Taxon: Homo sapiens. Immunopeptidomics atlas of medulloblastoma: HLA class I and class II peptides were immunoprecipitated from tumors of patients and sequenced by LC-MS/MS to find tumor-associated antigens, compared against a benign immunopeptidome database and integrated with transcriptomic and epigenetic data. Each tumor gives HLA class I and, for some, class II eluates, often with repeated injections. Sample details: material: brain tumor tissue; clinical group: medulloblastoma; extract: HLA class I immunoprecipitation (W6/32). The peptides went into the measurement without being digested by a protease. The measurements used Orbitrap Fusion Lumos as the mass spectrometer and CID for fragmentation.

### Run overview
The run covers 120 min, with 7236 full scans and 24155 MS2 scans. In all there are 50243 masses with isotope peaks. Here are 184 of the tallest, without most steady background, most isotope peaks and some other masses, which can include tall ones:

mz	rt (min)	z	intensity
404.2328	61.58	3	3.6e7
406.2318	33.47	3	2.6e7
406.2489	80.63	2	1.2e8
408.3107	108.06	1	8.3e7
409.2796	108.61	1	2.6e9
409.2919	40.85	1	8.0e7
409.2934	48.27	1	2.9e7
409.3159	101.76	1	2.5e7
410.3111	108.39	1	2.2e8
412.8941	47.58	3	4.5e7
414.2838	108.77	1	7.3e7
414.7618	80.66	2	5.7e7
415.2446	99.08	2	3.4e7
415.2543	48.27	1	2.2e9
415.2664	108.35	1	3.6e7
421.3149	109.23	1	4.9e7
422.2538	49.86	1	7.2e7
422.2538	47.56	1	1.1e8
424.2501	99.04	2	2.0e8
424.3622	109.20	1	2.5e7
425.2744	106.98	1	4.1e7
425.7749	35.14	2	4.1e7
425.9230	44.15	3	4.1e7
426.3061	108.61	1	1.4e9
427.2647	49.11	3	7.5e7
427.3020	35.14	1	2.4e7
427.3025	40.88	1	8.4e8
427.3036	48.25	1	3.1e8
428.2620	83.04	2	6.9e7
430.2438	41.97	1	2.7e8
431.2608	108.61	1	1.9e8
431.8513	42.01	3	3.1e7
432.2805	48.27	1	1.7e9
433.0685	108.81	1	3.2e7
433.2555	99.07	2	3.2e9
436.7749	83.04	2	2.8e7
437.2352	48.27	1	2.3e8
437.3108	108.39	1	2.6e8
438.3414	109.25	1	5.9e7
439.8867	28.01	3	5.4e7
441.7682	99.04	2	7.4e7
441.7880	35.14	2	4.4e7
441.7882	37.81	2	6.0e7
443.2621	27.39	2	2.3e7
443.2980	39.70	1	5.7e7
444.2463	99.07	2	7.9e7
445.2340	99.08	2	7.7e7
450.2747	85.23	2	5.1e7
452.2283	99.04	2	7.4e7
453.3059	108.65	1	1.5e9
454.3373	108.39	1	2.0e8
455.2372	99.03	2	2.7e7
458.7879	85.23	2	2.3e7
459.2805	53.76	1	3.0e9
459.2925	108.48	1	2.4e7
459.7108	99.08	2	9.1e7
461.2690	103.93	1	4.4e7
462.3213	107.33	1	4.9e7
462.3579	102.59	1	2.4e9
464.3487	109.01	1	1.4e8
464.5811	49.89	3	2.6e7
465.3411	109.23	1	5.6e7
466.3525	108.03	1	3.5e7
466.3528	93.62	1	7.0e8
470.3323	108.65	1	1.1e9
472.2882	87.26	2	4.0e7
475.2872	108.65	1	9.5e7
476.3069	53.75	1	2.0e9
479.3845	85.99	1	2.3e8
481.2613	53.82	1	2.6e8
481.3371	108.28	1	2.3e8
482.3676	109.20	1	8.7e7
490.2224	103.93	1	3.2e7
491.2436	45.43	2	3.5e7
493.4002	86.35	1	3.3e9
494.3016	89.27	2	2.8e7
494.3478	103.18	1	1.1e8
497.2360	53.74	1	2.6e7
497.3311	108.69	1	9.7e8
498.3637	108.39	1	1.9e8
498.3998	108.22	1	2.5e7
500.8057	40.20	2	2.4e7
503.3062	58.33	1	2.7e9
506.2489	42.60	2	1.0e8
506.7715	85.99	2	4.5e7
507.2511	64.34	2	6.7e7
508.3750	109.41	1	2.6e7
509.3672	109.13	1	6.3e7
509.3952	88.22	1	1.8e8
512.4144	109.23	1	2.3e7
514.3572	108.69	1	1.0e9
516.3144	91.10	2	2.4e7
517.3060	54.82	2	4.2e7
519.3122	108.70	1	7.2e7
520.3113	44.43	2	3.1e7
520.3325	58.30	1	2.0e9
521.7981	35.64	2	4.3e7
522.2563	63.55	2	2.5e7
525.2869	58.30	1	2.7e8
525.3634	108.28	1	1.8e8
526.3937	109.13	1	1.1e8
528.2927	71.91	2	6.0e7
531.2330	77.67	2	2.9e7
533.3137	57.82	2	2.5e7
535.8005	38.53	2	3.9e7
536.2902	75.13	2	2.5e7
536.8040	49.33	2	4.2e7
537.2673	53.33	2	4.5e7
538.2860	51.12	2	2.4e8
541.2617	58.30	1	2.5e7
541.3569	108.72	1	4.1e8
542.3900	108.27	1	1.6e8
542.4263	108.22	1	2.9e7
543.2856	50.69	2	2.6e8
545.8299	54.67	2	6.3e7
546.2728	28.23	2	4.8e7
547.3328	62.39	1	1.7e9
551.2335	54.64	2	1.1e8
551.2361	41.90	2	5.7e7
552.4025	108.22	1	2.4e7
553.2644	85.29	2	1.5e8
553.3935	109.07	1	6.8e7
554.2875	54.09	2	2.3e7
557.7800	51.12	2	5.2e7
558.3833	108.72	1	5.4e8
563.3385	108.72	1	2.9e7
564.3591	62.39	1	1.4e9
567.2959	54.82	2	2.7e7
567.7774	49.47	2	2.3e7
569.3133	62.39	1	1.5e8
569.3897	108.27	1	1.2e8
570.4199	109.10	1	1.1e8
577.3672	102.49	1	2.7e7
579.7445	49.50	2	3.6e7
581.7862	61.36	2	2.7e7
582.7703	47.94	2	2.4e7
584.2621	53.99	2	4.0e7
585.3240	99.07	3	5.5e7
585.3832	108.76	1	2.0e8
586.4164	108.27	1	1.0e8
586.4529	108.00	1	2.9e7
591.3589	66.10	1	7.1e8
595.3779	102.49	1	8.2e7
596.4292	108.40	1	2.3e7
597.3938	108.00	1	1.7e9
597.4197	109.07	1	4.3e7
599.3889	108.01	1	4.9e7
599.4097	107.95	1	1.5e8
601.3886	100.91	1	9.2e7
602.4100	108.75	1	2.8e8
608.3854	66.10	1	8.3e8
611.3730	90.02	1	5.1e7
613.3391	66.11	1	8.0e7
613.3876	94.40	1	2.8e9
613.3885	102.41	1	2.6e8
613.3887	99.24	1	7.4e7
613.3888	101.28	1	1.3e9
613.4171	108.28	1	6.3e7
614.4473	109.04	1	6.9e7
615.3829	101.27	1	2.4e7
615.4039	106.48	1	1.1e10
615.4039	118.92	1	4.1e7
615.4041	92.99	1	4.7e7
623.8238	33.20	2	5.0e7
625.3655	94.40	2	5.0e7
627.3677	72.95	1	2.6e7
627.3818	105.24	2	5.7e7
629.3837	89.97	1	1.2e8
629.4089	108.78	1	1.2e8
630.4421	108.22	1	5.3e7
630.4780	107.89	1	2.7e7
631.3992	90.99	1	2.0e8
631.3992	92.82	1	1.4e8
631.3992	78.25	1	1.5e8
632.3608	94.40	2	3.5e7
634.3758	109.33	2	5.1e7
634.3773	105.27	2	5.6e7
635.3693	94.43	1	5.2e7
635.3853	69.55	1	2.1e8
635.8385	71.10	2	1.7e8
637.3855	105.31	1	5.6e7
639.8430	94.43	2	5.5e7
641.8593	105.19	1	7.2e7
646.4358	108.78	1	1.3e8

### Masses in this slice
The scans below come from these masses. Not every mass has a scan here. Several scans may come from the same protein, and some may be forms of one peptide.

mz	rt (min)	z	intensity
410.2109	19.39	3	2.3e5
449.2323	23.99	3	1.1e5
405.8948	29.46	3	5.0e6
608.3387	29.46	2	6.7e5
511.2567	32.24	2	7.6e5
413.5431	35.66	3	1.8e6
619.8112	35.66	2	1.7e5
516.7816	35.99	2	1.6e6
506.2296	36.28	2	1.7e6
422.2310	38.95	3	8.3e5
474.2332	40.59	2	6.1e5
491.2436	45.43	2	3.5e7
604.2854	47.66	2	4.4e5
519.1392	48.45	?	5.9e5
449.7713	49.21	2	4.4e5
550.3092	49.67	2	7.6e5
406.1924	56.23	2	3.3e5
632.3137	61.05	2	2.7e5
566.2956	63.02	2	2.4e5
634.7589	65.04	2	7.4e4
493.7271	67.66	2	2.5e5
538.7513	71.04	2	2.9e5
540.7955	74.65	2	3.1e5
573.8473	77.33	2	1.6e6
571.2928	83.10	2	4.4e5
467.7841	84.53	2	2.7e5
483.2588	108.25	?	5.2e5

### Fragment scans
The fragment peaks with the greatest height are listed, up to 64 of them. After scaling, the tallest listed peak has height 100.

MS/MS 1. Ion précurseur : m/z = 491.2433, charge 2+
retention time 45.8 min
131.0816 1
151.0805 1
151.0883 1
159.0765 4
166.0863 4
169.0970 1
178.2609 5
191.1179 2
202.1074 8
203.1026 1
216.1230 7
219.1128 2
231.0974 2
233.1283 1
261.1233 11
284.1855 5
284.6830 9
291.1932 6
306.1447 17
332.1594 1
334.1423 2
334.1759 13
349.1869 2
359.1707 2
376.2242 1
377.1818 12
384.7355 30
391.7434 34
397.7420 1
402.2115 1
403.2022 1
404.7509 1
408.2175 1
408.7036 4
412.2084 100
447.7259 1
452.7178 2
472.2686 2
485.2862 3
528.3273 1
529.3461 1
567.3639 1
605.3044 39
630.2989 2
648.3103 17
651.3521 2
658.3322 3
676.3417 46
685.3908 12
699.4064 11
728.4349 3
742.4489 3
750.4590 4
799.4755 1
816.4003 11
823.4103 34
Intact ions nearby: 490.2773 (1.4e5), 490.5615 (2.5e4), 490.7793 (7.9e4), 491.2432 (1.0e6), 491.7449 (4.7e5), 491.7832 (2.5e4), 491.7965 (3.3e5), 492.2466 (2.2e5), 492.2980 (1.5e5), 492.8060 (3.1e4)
Peptide call: SAFADRPAF (confident, 99%)
Protein: Cytochrome P450 1B1 (CYP1B1, Q16678)
Marked peaks: 131.0816: a2 | 159.0765: b2 | 166.0863: y1 | 169.0970: int PA | 219.1128: y2-H2O | 306.1447: b3 | 334.1423: int FAD | 334.1759: y3 | 349.1869: a4 | 359.1707: b4-H2O | 377.1818: b4 | 403.2022: y7-H2O++ | 408.7036: b8++ | 412.2084: y7++ | 447.7259: y8++ | 472.2686: y4-H2O | 605.3044: y5 | 630.2989: b6-H2O | 648.3103: b6 | 658.3322: y6-H2O | 676.3417: y6 | 816.4003: b8 | 823.4103: y7

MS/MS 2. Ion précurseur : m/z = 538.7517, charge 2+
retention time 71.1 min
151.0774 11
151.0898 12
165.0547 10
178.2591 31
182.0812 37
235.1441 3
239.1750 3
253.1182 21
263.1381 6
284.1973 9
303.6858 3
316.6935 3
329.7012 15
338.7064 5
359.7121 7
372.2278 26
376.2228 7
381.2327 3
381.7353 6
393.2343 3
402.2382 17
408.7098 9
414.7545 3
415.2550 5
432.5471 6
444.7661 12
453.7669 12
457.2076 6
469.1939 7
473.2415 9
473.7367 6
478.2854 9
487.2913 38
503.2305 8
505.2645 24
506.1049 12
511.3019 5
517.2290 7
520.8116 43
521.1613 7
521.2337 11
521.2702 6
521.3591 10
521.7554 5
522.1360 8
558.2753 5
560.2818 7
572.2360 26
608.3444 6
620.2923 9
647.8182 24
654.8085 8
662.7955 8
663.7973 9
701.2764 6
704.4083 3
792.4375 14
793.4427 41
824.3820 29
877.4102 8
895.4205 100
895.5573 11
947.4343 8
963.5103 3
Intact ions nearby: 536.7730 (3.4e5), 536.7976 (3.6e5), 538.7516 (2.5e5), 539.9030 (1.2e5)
Peptide call: VYLEDGFAY (confident, 99%)
Protein: DNA primase large subunit (PRIM2, P49643)
Marked peaks: 182.0812: y1 | 235.1441: a2 | 253.1182: y2 | 263.1381: b2 | 376.2228: b3 | 457.2076: y4 | 505.2645: b4 | 572.2360: y5 | 620.2923: b5 | 701.2764: y6 | 824.3820: b7 | 877.4102: b8-H2O | 895.4205: b8

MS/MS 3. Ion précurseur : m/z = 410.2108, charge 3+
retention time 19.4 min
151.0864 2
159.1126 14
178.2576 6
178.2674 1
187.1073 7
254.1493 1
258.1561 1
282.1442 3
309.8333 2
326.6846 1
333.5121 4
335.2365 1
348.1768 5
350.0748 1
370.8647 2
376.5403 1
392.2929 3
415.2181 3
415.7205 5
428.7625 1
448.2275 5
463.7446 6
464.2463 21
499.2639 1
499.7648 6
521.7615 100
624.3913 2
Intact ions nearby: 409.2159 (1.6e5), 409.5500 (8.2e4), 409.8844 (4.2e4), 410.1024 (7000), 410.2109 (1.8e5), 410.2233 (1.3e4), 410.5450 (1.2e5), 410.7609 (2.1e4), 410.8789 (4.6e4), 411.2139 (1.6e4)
Peptide call: SVFNEHPSRR (fairly confident, 90%)
Protein: LIX1-like protein (LIX1L, Q8IVB5)
Marked peaks: 159.1126: a2 | 187.1073: b2 | 258.1561: y4++ | 326.6846: y5++ | 348.1768: y8+++ | 521.7615: y8++

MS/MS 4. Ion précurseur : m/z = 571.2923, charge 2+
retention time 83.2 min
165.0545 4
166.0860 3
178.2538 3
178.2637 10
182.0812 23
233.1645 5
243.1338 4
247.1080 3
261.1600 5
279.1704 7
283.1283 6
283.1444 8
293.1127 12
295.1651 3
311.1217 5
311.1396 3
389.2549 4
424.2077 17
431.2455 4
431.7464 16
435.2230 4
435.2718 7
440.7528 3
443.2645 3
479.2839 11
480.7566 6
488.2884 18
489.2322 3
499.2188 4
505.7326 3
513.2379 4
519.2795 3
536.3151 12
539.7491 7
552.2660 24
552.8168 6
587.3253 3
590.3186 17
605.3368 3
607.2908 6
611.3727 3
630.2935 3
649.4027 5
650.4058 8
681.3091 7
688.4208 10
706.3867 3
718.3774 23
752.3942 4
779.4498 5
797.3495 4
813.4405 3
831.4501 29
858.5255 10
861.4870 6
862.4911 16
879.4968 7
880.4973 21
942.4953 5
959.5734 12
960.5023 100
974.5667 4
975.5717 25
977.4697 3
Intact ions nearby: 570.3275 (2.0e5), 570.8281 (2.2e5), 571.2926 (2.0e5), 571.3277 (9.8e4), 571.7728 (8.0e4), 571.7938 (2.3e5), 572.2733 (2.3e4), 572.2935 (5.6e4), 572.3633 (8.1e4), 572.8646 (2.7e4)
Peptide call: IFSLEQLEY (confident, 99%)
Protein: Unconventional myosin-X (MYO10, Q9HD67)
Marked peaks: 182.0812: y1 | 233.1645: a2 | 243.1338: int LE | 261.1600: b2 | 293.1127: y2-H2O | 311.1217: y2 | 424.2077: y3 | 443.2645: b4-H2O | 552.2660: y4 | 590.3186: b5 | 681.3091: y5 | 718.3774: b6 | 942.4953: b8-H2O | 960.5023: b8
Further peaks fit a co-eluting peptide: FLTELTRLF [z=2] - 166.0860: y1 | 279.1704: y2 | 435.2718: y3 | 536.3151: y4 | 649.4027: y5 | 861.4870: b7 | 879.4968: y7 | 974.5667: b8

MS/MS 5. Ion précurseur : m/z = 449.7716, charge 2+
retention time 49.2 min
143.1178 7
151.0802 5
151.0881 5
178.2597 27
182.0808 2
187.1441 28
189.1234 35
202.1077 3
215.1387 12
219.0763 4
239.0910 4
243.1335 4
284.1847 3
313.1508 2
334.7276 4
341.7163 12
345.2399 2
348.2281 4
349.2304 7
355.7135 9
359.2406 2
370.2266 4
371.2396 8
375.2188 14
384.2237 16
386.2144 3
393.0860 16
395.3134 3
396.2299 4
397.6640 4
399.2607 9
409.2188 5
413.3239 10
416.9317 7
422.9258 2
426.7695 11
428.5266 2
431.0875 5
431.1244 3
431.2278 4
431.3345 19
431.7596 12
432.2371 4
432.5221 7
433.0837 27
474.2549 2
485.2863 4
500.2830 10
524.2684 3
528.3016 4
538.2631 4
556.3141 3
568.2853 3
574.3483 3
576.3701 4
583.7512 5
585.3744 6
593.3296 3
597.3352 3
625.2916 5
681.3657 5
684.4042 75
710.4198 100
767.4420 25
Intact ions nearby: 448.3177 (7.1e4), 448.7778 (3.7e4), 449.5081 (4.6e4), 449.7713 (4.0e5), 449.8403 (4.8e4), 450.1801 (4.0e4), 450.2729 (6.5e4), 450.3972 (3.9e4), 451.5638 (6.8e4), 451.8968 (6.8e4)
Peptide call: TIREPLGL (confident, 99%)
Protein: Tumor protein p53-inducible protein 11 (TP53I11, O14683)
Marked peaks: 187.1441: a2 | 189.1234: y2 | 215.1387: b2 | 355.7135: b6++ | 371.2396: b3 | 375.2188: b7-H2O++ | 384.2237: b7++ | 399.2607: y4 | 500.2830: b4 | 528.3016: y5 | 597.3352: b5 | 684.4042: y6 | 710.4198: b6 | 767.4420: b7

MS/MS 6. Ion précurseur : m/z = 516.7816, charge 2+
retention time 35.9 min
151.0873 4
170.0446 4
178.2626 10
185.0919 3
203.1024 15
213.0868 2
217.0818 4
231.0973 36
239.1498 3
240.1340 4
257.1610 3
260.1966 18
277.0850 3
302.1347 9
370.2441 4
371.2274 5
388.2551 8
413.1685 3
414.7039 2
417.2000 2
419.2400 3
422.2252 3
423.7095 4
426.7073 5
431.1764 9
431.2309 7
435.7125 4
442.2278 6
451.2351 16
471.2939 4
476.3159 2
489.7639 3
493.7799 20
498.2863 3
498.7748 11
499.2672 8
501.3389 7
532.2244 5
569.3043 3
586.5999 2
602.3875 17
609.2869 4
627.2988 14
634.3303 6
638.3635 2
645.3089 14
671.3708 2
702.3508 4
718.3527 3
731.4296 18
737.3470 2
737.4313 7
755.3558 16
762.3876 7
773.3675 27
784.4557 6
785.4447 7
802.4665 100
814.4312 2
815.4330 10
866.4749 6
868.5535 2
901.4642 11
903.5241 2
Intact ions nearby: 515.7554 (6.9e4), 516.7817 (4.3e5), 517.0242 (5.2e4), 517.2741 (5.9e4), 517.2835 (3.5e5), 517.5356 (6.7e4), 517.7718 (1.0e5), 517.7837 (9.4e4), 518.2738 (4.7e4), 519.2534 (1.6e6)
Peptide call: TEAETIQKL (confident, 99%)
Protein: General vesicular transport factor p115 (USO1, O60763)
Marked peaks: 203.1024: a2 | 213.0868: b2-H2O | 231.0973: b2 | 257.1610: int QK | 260.1966: y2 | 302.1347: b3 | 370.2441: y3-H2O | 371.2274: y3-NH3 | 388.2551: y3 | 413.1685: b4-H2O | 431.1764: b4 | 442.2278: b8-H2O++ | 451.2351: b8++ | 471.2939: int TIQK | 501.3389: y4 | 532.2244: b5 | 602.3875: y5 | 627.2988: b6-H2O | 645.3089: b6 | 731.4296: y6 | 755.3558: b7-H2O | 773.3675: b7 | 784.4557: y7-H2O | 785.4447: y7-NH3 | 802.4665: y7 | 901.4642: b8

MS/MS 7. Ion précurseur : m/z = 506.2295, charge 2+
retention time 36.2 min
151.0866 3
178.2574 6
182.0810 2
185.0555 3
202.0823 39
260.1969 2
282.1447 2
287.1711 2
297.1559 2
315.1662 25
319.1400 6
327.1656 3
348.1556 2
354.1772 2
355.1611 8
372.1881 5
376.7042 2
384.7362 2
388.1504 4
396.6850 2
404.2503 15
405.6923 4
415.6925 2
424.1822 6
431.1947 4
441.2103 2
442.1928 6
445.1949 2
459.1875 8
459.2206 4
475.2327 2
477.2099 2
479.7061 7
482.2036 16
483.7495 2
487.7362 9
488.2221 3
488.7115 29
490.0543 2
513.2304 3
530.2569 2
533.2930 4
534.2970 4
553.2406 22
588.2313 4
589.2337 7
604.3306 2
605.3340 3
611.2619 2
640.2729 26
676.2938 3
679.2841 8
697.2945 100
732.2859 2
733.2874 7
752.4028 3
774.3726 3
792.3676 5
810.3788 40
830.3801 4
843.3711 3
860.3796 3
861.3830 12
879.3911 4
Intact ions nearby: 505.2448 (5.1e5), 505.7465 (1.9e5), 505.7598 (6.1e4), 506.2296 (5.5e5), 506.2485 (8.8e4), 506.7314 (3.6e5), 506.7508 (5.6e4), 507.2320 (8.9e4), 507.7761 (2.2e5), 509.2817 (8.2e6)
Peptide call: SNLGSAYHY (confident, 99%)
Protein: Tetratricopeptide repeat protein 28 (TTC28, Q96AY4)
Marked peaks: 182.0810: y1 | 185.0555: b2-NH3 | 202.0823: b2 | 287.1711: a3 | 297.1559: b3-H2O | 315.1662: b3 | 319.1400: y2 | 354.1772: b4-H2O | 355.1611: b4-NH3 | 372.1881: b4 | 396.6850: y7-H2O++ | 405.6923: y7++ | 415.6925: b8++ | 441.2103: b5-H2O | 442.1928: b5-NH3 | 459.2206: b5 | 482.2036: y3 | 513.2304: b6-NH3 | 530.2569: b6 | 553.2406: y4 | 640.2729: y5 | 676.2938: b7-NH3 | 679.2841: y6-H2O | 697.2945: y6 | 792.3676: y7-H2O | 810.3788: y7 | 830.3801: b8

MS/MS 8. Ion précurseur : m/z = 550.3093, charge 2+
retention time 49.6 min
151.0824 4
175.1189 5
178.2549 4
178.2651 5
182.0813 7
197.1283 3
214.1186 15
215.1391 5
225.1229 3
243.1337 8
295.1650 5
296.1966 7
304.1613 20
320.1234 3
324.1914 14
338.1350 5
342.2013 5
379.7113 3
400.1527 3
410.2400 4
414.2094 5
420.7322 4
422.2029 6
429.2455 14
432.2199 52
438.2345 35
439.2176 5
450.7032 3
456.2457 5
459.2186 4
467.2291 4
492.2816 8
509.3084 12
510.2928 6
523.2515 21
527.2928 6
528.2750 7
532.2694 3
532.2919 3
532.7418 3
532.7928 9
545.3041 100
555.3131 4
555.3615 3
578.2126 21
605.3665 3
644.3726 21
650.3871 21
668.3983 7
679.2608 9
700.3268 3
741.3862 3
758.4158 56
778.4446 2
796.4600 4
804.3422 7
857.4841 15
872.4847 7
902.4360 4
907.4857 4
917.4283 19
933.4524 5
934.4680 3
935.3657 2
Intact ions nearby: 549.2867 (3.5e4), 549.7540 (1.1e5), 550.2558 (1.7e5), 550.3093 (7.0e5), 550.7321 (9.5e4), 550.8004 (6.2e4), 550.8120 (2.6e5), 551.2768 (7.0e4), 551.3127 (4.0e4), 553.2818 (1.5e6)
Peptide call: ELVNVLQER (confident, 99%)
Protein: General transcription factor IIH subunit 5 (GTF2H5, Q6ZYL4)
Marked peaks: 175.1189: y1 | 214.1186: int VN | 215.1391: a2 | 225.1229: b2-H2O | 243.1337: b2 | 304.1613: y2 | 324.1914: b3-H2O | 342.2013: b3 | 379.7113: y6++ | 414.2094: y3-H2O | 420.7322: y7-NH3++ | 429.2455: y7++ | 432.2199: y3 | 438.2345: b4-H2O | 439.2176: b4-NH3 | 456.2457: b4 | 527.2928: y4-H2O | 528.2750: y4-NH3 | 545.3041: y4 | 555.3131: b5 | 644.3726: y5 | 650.3871: b6-H2O | 668.3983: b6 | 741.3862: y6-NH3 | 758.4158: y6 | 778.4446: b7-H2O | 796.4600: b7 | 857.4841: y7 | 907.4857: b8-H2O

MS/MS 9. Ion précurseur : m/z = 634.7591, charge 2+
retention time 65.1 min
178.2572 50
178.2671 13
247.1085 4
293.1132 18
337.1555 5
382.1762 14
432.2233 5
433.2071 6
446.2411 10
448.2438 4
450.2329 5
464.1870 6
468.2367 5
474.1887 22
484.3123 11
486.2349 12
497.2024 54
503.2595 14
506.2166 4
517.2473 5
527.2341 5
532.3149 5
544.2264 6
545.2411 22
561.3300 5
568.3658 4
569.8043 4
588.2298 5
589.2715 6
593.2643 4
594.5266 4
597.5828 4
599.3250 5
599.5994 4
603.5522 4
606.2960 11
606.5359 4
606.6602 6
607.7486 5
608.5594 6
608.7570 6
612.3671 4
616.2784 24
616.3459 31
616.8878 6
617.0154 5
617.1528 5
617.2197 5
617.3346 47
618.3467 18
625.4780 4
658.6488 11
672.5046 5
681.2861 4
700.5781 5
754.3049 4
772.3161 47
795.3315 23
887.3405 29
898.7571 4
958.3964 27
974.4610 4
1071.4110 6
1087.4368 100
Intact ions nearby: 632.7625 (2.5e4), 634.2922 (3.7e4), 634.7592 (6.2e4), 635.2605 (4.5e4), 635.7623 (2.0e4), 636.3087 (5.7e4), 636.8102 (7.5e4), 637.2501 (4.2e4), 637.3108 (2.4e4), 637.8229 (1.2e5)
Peptide call: FAYDPSNYEY (confident, 99%)
Protein: Armadillo repeat-containing protein 7 (ARMC7, Q9H6L4)
Marked peaks: 293.1132: y2-H2O | 382.1762: b3 | 474.1887: y3 | 497.2024: b4 | 588.2298: y4 | 681.2861: b6 | 754.3049: y6-H2O | 772.3161: y6 | 795.3315: b7 | 887.3405: y7 | 958.3964: b8 | 1087.4368: b9

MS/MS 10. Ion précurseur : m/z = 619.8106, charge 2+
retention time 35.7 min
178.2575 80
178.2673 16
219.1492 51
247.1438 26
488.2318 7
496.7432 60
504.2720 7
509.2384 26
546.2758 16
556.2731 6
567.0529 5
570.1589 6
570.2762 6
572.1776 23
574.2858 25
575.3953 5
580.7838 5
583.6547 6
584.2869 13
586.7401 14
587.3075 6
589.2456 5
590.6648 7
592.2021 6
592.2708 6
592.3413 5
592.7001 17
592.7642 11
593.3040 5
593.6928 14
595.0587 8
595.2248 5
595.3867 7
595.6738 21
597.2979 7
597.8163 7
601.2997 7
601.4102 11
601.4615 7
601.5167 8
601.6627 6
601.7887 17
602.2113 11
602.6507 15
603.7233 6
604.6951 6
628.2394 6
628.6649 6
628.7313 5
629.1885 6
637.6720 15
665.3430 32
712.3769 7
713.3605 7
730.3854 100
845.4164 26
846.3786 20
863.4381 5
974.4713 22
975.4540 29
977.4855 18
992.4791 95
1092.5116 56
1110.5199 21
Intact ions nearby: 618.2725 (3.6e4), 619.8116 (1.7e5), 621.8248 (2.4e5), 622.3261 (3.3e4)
Peptide call: FVFDRPTNDK (confident, 99%)
Protein: Guanylate-binding protein 4 (GBP4, Q96PP9) (or a close relative)
Marked peaks: 219.1492: a2 | 247.1438: b2 | 488.2318: y8-NH3++ | 496.7432: y8++ | 509.2384: b4 | 546.2758: y9++ | 556.2731: y5-H2O | 574.2858: y5 | 665.3430: b5 | 712.3769: y6-H2O | 713.3605: y6-NH3 | 730.3854: y6 | 845.4164: y7 | 863.4381: b7 | 974.4713: y8-H2O | 975.4540: y8-NH3 | 977.4855: b8 | 992.4791: y8 | 1092.5116: b9

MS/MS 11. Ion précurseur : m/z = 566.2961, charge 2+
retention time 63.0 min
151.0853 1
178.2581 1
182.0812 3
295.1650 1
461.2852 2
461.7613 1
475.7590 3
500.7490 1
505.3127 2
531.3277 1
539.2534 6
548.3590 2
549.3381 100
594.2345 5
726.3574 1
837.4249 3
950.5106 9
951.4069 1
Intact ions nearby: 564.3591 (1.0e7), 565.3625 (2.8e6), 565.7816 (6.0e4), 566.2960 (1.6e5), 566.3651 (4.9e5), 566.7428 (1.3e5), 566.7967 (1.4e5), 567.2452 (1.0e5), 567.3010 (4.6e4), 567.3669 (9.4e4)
Peptide call: GAFLREYLY (fairly confident, 90%)
Protein: Trafficking protein particle complex subunit 8 (TRAPPC8, Q9Y2L5)
Marked peaks: 182.0812: y1 | 295.1650: y2 | 475.7590: b8++ | 837.4249: b7 | 950.5106: b8

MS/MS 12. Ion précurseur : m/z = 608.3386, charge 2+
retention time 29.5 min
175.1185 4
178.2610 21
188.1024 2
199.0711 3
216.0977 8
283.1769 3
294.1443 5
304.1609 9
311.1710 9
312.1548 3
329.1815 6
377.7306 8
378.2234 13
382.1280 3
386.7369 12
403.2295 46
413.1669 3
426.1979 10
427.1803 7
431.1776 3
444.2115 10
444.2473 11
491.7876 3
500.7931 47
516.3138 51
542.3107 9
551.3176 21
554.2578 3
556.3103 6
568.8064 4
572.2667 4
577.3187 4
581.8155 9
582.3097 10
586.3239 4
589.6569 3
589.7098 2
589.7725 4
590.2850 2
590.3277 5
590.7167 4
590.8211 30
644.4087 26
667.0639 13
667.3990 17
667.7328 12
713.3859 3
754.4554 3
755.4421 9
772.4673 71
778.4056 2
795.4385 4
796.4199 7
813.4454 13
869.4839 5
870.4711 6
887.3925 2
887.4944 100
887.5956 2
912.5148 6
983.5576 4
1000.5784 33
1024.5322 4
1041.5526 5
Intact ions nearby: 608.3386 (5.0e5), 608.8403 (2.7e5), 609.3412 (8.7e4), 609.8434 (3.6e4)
Peptide call: NTIDQKIVER (confident, 99%)
Protein: Lymphoid-specific helicase (HELLS, Q9NRZ9)
Marked peaks: 175.1185: y1 | 188.1024: a2 | 199.0711: b2-NH3 | 216.0977: b2 | 304.1609: y2 | 311.1710: b3-H2O | 312.1548: b3-NH3 | 329.1815: b3 | 377.7306: y6-H2O++ | 378.2234: y6-NH3++ | 386.7369: y6++ | 403.2295: y3 | 426.1979: b4-H2O | 427.1803: b4-NH3 | 444.2115: b4 | 444.2473: y7++ | 491.7876: y8-H2O++ | 500.7931: y8++ | 516.3138: y4 | 542.3107: y9-H2O++ | 551.3176: y9++ | 554.2578: b5-H2O | 572.2667: b5 | 644.4087: y5 | 754.4554: y6-H2O | 755.4421: y6-NH3 | 772.4673: y6 | 795.4385: b7-H2O | 796.4199: b7-NH3 | 813.4454: b7 | 869.4839: y7-H2O | 870.4711: y7-NH3 | 887.4944: y7 | 912.5148: b8 | 983.5576: y8-NH3 | 1000.5784: y8 | 1024.5322: b9-NH3 | 1041.5526: b9

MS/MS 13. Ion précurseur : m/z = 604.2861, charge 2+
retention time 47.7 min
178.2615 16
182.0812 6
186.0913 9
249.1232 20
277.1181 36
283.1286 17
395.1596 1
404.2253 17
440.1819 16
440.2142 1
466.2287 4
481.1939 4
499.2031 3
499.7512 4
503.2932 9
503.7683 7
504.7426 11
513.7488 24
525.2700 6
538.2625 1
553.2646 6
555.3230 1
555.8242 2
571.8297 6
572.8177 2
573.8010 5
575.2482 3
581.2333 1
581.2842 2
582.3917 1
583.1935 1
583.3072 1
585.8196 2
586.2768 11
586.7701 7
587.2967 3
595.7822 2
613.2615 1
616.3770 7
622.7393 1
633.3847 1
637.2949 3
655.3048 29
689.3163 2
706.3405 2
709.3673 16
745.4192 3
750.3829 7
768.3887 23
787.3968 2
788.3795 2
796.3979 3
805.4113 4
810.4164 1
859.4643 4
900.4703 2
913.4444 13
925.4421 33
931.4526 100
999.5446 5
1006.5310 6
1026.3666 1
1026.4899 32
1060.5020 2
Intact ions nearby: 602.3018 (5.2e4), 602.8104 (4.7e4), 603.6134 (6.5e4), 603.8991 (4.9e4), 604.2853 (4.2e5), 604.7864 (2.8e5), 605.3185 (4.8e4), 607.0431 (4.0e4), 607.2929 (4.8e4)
Peptide call: FEYIRSETY (confident, 99%)
Protein: Ras suppressor protein 1 (RSU1, Q15404)
Marked peaks: 182.0812: y1 | 249.1232: a2 | 277.1181: b2 | 283.1286: y2 | 440.1819: b3 | 466.2287: y7++ | 481.1939: y4-H2O | 499.2031: y4 | 504.7426: b8-H2O++ | 513.7488: b8++ | 525.2700: a4 | 553.2646: b4 | 637.2949: y5-H2O | 655.3048: y5 | 709.3673: b5 | 750.3829: y6-H2O | 768.3887: y6 | 796.3979: b6 | 913.4444: y7-H2O | 925.4421: b7 | 931.4526: y7 | 1026.4899: b8 | 1060.5020: y8
Further peaks fit a co-eluting peptide: TTFNELVTQR [z=2] - 404.2253: y3 | 503.2932: y4 | 616.3770: y5 | 706.3405: b6 | 745.4192: y6 | 805.4113: b7 | 859.4643: y7 | 1006.5310: y8

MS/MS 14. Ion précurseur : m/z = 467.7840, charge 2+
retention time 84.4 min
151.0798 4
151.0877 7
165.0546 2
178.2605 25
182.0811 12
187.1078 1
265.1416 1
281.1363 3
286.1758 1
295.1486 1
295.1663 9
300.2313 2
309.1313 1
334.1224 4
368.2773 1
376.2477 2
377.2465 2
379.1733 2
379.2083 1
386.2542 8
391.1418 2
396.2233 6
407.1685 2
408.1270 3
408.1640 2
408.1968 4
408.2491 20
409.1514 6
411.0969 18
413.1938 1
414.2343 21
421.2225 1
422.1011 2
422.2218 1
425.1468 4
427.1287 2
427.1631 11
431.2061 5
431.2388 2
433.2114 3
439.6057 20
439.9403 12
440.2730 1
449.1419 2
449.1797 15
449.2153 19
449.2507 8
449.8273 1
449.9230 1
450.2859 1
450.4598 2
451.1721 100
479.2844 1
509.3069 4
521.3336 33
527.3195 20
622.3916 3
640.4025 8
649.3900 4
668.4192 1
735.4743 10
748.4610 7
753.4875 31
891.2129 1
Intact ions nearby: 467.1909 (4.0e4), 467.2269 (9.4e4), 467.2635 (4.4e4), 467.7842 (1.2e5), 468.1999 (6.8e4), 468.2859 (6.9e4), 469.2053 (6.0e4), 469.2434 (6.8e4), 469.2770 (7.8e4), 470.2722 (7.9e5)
Peptide call: SVVGALLLY (confident, 99%)
Protein: Proton-transporting V-type ATPase complex assembly regulator TMEM9 (TMEM9, Q9P0T7)
Marked peaks: 182.0811: y1 | 187.1078: b2 | 286.1758: b3 | 295.1663: y2 | 396.2233: b5-H2O | 408.2491: y3 | 414.2343: b5 | 509.3069: b6-H2O | 521.3336: y4 | 527.3195: b6 | 622.3916: b7-H2O | 640.4025: b7 | 649.3900: y6 | 735.4743: b8-H2O | 748.4610: y7 | 753.4875: b8

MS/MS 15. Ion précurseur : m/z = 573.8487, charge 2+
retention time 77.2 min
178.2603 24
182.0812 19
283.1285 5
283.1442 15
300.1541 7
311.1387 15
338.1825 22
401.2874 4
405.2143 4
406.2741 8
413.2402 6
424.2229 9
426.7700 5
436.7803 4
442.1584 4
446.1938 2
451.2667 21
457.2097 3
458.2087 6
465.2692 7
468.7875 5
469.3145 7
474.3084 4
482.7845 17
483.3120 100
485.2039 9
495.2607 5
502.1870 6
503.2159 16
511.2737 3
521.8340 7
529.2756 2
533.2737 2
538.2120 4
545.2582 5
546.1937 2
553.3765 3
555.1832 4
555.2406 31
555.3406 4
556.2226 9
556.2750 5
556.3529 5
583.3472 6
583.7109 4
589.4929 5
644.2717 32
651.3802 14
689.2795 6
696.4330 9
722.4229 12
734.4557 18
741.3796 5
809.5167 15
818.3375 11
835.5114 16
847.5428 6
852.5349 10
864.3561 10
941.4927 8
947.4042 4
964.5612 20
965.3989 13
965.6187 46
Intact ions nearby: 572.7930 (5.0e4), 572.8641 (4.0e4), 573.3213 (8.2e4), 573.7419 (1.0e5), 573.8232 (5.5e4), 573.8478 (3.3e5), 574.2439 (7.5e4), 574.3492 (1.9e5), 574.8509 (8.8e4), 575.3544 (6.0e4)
Peptide call: AEVLGLILRY (confident, 99%)
Protein: DNA-dependent protein kinase catalytic subunit (PRKDC, P78527)
Marked peaks: 182.0812: y1 | 300.1541: b3 | 338.1825: y2 | 413.2402: b4 | 451.2667: y3 | 474.3084: b9-H2O++ | 483.3120: b9++ | 583.3472: b6 | 696.4330: b7 | 734.4557: y6 | 809.5167: b8 | 847.5428: y7 | 965.6187: b9
Further peaks fit a co-eluting peptide: YFFGEGYTY [z=2] - 283.1285: y2 | 311.1387: b2 | 446.1938: y3 | 458.2087: b3 | 503.2159: y4 | 644.2717: b5 | 689.2795: y6 | 864.3561: b7

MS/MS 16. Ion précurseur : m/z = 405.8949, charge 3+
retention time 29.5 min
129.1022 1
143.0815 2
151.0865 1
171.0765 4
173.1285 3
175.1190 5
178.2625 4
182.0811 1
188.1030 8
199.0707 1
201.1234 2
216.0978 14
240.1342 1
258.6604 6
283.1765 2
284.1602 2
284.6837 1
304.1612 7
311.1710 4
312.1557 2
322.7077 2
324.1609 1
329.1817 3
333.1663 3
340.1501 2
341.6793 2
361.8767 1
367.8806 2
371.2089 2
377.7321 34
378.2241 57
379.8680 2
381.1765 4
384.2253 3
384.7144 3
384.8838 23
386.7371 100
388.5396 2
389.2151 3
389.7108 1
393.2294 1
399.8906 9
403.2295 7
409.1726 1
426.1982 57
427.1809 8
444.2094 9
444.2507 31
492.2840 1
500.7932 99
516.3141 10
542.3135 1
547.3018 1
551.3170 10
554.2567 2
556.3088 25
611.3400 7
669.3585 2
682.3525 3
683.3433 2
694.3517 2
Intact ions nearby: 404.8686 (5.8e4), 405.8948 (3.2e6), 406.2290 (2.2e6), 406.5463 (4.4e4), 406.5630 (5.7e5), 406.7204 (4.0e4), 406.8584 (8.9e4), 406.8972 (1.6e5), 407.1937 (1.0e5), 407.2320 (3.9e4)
The same neutral mass as scan 12, at another charge and at about the same time. The peaks in common include that scan's y1, y2, y3, y4, y6++, y7++, y8++ and y9++.
Peptide call: NTIDQKIVER (confident, 99%)
Protein: Lymphoid-specific helicase (HELLS, Q9NRZ9)
Marked peaks: 175.1190: y1 | 188.1030: a2 | 199.0707: b2-NH3 | 216.0978: b2 | 258.6604: y4++ | 304.1612: y2 | 311.1710: b3-H2O | 312.1557: b3-NH3 | 322.7077: y5++ | 329.1817: b3 | 341.6793: b6-H2O++ | 367.8806: y9+++ | 377.7321: y6-H2O++ | 378.2241: y6-NH3++ | 386.7371: y6++ | 399.8906: p-H2O+++ | 403.2295: y3 | 426.1982: b4-H2O | 427.1809: b4-NH3 | 444.2094: b4 | 444.2507: y7++ | 492.2840: y8-NH3++ | 500.7932: y8++ | 516.3141: y4 | 542.3135: y9-H2O++ | 551.3170: y9++ | 554.2567: b5-H2O | 682.3525: b6-H2O

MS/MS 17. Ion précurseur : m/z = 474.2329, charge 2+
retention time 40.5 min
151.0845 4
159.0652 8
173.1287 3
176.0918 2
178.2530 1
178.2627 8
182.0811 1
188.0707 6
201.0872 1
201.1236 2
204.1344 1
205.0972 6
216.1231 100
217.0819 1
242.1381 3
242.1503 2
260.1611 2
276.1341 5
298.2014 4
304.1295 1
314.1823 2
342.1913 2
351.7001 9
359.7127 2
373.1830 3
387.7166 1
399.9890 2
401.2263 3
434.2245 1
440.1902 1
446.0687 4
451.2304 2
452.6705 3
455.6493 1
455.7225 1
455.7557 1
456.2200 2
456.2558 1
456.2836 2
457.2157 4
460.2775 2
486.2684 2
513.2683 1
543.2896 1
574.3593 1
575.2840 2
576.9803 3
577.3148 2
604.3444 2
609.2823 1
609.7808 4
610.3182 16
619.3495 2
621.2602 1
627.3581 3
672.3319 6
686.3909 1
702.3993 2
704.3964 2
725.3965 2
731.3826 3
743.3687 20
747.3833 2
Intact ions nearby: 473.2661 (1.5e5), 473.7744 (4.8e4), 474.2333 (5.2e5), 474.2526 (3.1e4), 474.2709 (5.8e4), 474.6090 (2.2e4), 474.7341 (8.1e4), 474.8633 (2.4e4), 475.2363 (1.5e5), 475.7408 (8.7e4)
Peptide call: SERLGEAW (confident, 99%)
Protein: TATA box-binding protein-associated factor RNA polymerase I subunit C (TAF1C, Q15572)
Marked peaks: 205.0972: y1 | 217.0819: b2 | 276.1341: y2 | 373.1830: b3 | 486.2684: b4 | 543.2896: b5 | 575.2840: y5 | 672.3319: b6 | 731.3826: y6 | 743.3687: b7

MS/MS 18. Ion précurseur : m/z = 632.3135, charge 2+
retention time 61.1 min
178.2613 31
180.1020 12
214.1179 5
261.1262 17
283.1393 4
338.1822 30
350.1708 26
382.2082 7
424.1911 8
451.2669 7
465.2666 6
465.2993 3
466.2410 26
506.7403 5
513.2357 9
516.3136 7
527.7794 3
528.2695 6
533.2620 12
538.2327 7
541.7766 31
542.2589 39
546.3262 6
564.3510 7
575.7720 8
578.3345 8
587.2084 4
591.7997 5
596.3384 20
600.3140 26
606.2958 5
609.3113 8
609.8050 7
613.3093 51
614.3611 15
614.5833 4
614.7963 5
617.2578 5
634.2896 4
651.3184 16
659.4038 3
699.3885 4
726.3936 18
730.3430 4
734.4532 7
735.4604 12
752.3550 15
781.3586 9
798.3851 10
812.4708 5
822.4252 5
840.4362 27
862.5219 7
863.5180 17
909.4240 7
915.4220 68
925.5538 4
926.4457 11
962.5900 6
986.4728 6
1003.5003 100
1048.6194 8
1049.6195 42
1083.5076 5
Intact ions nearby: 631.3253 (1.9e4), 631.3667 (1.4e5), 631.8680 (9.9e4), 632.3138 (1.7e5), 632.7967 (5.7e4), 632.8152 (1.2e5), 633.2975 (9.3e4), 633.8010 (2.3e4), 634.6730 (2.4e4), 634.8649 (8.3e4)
Peptide call: IM[Oxidation]YNLFQRY (confident, 99%)
Protein: Unconventional myosin-X (MYO10, Q9HD67)
Marked peaks: 261.1262: b2 | 338.1822: y2 | 424.1911: b3 | 466.2410: y3 | 533.2620: b8-NH3++ | 538.2327: b4 | 541.7766: b8++ | 575.7720: y8++ | 600.3140: p-CH4SO++ | 613.3093: y4 | 634.2896: b5-NH3 | 651.3184: b5 | 726.3936: y5 | 781.3586: b6-NH3 | 798.3851: b6 | 840.4362: y6 | 909.4240: b7-NH3 | 926.4457: b7 | 986.4728: y7-NH3 | 1003.5003: y7

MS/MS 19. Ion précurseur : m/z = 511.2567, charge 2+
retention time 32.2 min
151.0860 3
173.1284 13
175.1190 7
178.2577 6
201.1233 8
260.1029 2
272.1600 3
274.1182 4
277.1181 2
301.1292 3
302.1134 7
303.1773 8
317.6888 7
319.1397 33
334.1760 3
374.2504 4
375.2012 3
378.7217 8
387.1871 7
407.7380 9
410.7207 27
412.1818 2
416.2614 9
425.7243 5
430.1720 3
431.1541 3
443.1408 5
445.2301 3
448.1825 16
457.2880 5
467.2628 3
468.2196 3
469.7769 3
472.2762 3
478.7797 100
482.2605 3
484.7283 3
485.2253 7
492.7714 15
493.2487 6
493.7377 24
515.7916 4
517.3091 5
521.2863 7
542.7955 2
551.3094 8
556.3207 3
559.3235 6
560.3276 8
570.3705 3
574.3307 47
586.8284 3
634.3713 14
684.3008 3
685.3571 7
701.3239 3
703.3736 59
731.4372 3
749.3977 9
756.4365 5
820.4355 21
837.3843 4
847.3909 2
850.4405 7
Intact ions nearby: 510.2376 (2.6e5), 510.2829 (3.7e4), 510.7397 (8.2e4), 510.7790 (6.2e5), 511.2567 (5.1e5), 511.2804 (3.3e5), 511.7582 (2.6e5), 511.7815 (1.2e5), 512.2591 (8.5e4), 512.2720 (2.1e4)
Peptide call: NGFEGTIQR (confident, 99%)
Protein: Circadian locomoter output cycles protein kaput (CLOCK, O15516)
Marked peaks: 175.1190: y1 | 301.1292: b3-H2O | 302.1134: b3-NH3 | 303.1773: y2 | 319.1397: b3 | 416.2614: y3 | 425.7243: y7++ | 430.1720: b4-H2O | 431.1541: b4-NH3 | 445.2301: y8-H2O++ | 448.1825: b4 | 517.3091: y4 | 556.3207: y5-H2O | 574.3307: y5 | 685.3571: y6-H2O | 701.3239: b7-H2O | 703.3736: y6 | 847.3909: b8 | 850.4405: y7
Further peaks fit a co-eluting peptide: SLADIM[Oxidation]AKR [z=2] - 201.1233: b2 | 272.1600: b3 | 374.2504: y3 | 387.1871: b4 | 521.2863: y4 | 634.3713: y5 | 749.3977: y6 | 820.4355: y7

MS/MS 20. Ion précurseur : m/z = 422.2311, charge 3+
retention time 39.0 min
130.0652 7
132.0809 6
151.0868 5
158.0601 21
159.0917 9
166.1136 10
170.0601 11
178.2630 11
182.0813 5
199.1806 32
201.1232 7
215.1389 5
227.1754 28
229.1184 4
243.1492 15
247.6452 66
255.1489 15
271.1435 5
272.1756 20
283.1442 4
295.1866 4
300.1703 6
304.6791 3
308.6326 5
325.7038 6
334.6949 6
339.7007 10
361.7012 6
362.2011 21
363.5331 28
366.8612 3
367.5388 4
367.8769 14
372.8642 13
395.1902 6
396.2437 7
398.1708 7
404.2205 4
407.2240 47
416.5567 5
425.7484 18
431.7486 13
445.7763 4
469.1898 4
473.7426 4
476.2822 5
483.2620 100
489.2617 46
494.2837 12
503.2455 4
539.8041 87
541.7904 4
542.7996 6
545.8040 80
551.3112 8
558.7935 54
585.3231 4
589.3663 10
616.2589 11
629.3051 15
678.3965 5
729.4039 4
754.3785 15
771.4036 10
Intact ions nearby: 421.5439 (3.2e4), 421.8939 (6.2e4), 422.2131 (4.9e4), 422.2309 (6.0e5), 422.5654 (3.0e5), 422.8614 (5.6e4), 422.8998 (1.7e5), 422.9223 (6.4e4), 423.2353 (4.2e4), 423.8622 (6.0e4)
Peptide call: WLDKIDRRY (confident, 99%)
Protein: Vacuolar protein sorting-associated protein 53 homolog (VPS53, Q5VIR6)
Marked peaks: 159.0917: immonium W | 182.0813: y1 | 247.6452: y3++ | 272.1756: a2 | 300.1703: b2 | 361.7012: y5++ | 416.5567: p-NH3+++ | 425.7484: y6++ | 483.2620: y7++ | 494.2837: y3 | 539.8041: y8++ | 754.3785: b6-NH3 | 771.4036: b6

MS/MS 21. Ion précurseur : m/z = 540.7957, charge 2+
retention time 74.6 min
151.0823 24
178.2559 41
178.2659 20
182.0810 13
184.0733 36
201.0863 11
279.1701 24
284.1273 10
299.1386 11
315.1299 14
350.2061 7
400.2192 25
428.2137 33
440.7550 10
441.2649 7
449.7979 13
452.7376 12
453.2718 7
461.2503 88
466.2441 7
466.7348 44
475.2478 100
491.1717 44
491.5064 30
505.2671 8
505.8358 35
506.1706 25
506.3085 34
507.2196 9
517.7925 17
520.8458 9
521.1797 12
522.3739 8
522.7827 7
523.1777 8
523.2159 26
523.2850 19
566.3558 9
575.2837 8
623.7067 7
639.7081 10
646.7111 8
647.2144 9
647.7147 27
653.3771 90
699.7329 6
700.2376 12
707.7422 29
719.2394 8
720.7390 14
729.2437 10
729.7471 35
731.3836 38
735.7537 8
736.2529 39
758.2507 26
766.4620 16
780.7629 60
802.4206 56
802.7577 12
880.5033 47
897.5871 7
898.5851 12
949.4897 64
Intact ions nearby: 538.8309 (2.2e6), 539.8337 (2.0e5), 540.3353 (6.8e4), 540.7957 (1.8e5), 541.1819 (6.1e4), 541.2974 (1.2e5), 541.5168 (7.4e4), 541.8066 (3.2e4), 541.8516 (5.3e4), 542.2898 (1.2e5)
Peptide call: AENLFRAFL (confident, 99%)
Protein: DNA-dependent protein kinase catalytic subunit (PRKDC, P78527)
Marked peaks: 201.0863: b2 | 279.1701: y2 | 315.1299: b3 | 350.2061: y3 | 400.2192: a4 | 428.2137: b4 | 440.7550: y7++ | 466.2441: b8-H2O++ | 466.7348: b8-NH3++ | 475.2478: b8++ | 506.3085: y4 | 575.2837: b5 | 653.3771: y5 | 731.3836: b6 | 766.4620: y6 | 802.4206: b7 | 880.5033: y7 | 949.4897: b8

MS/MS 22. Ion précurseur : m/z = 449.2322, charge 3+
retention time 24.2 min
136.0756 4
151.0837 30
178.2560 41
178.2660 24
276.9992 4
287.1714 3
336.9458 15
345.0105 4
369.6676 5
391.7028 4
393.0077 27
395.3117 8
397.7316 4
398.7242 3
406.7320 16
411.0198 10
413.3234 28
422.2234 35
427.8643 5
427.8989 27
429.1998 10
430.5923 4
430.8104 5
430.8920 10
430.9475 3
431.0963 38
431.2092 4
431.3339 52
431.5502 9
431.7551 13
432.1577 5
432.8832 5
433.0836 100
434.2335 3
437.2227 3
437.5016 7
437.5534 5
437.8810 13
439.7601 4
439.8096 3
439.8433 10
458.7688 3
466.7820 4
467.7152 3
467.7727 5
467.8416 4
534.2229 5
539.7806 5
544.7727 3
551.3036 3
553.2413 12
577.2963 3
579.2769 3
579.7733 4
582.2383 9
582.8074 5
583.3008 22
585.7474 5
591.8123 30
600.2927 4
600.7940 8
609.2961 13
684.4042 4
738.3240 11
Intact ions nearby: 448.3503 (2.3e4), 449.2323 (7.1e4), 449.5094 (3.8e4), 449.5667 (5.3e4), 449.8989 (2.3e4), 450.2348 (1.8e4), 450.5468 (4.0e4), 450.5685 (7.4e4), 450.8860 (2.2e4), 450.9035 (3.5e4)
Peptide call: KEM[Oxidation]EQFVKKY (fairly confident, 90%)
Protein: Testin (TES, Q9UGI8)
Marked peaks: 136.0756: immonium Y | 406.7320: y6++ | 427.8989: p-CH4SO+++ | 534.2229: b4 | 544.7727: y8++ | 577.2963: y9-CH4SO++ | 582.8074: b9++ | 600.2927: y9-H2O++ | 609.2961: y9++ | 684.4042: y5

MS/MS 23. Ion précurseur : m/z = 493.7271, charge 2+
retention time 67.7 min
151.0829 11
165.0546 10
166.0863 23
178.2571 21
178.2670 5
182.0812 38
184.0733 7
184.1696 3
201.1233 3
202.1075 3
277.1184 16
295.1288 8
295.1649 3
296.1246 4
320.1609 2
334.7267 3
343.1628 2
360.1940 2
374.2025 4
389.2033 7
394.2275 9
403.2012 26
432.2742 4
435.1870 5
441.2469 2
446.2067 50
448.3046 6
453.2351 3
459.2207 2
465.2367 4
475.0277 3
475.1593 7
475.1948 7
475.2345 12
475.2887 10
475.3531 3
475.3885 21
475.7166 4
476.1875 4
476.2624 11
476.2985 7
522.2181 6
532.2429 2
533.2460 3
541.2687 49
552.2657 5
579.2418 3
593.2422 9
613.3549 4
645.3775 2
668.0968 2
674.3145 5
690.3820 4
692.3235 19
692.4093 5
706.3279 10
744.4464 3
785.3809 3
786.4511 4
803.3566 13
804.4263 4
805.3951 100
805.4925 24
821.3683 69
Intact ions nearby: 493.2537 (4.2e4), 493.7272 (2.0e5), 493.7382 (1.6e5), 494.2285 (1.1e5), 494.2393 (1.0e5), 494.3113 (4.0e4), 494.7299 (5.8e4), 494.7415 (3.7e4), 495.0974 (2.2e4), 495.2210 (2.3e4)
Peptide call: FATDSGLEF (confident, 99%)
Protein: Zinc finger protein 592 (ZNF592, Q92610)
Marked peaks: 166.0863: y1 | 277.1184: y2-H2O | 295.1288: y2 | 320.1609: b3 | 435.1870: b4 | 465.2367: y4 | 522.2181: b5 | 552.2657: y5 | 579.2418: b6 | 674.3145: b7-H2O | 692.3235: b7 | 803.3566: b8-H2O | 821.3683: b8

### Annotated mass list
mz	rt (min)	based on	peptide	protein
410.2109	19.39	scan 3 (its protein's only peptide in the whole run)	SVFNEHPSRR	LIX1L (rests on one peptide)
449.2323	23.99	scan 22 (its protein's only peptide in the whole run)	KEM[Oxidation]EQFVKKY	TES (rests on one peptide)
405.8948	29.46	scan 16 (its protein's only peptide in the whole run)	NTIDQKIVER	HELLS (rests on one peptide)
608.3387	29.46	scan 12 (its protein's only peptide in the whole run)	NTIDQKIVER	HELLS (rests on one peptide)
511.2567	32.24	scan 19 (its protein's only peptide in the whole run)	NGFEGTIQR	CLOCK (rests on one peptide)
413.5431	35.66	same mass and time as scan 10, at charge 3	FVFDRPTNDK	GBP4 (or a close relative)
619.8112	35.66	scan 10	FVFDRPTNDK	GBP4 (or a close relative)
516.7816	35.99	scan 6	TEAETIQKL	USO1
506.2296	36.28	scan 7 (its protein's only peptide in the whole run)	SNLGSAYHY	TTC28 (rests on one peptide)
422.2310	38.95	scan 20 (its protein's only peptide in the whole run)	WLDKIDRRY	VPS53 (rests on one peptide)
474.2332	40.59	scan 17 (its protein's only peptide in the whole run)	SERLGEAW	TAF1C (rests on one peptide)
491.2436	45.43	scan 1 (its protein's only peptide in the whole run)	SAFADRPAF	CYP1B1 (rests on one peptide)
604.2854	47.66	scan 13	FEYIRSETY	RSU1
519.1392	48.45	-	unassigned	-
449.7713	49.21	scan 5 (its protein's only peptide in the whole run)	TIREPLGL	TP53I11 (rests on one peptide)
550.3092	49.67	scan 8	ELVNVLQER	GTF2H5
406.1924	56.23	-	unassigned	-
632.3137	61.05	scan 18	IM[Oxidation]YNLFQRY	MYO10
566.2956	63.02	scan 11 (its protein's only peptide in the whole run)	GAFLREYLY	TRAPPC8 (rests on one peptide)
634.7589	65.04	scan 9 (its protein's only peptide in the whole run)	FAYDPSNYEY	ARMC7 (rests on one peptide)
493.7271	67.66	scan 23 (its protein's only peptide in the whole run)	FATDSGLEF	ZNF592 (rests on one peptide)
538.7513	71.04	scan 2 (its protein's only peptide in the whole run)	VYLEDGFAY	PRIM2 (rests on one peptide)
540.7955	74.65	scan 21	AENLFRAFL	PRKDC
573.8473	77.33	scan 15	AEVLGLILRY	PRKDC
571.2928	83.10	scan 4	IFSLEQLEY	MYO10
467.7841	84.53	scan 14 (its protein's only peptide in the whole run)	SVVGALLLY	TMEM9 (rests on one peptide)
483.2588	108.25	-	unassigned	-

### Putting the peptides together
- Scans 4 and 18: 2 peptides of Unconventional myosin-X (MYO10, Q9HD67). These scans cover residues 79-87 and 466-474 of its 2058 residues.
- Scans 15 and 21: 2 peptides of DNA-dependent protein kinase catalytic subunit (PRKDC, P78527). These scans cover residues 193-201 and 2320-2329 of its 4128 residues.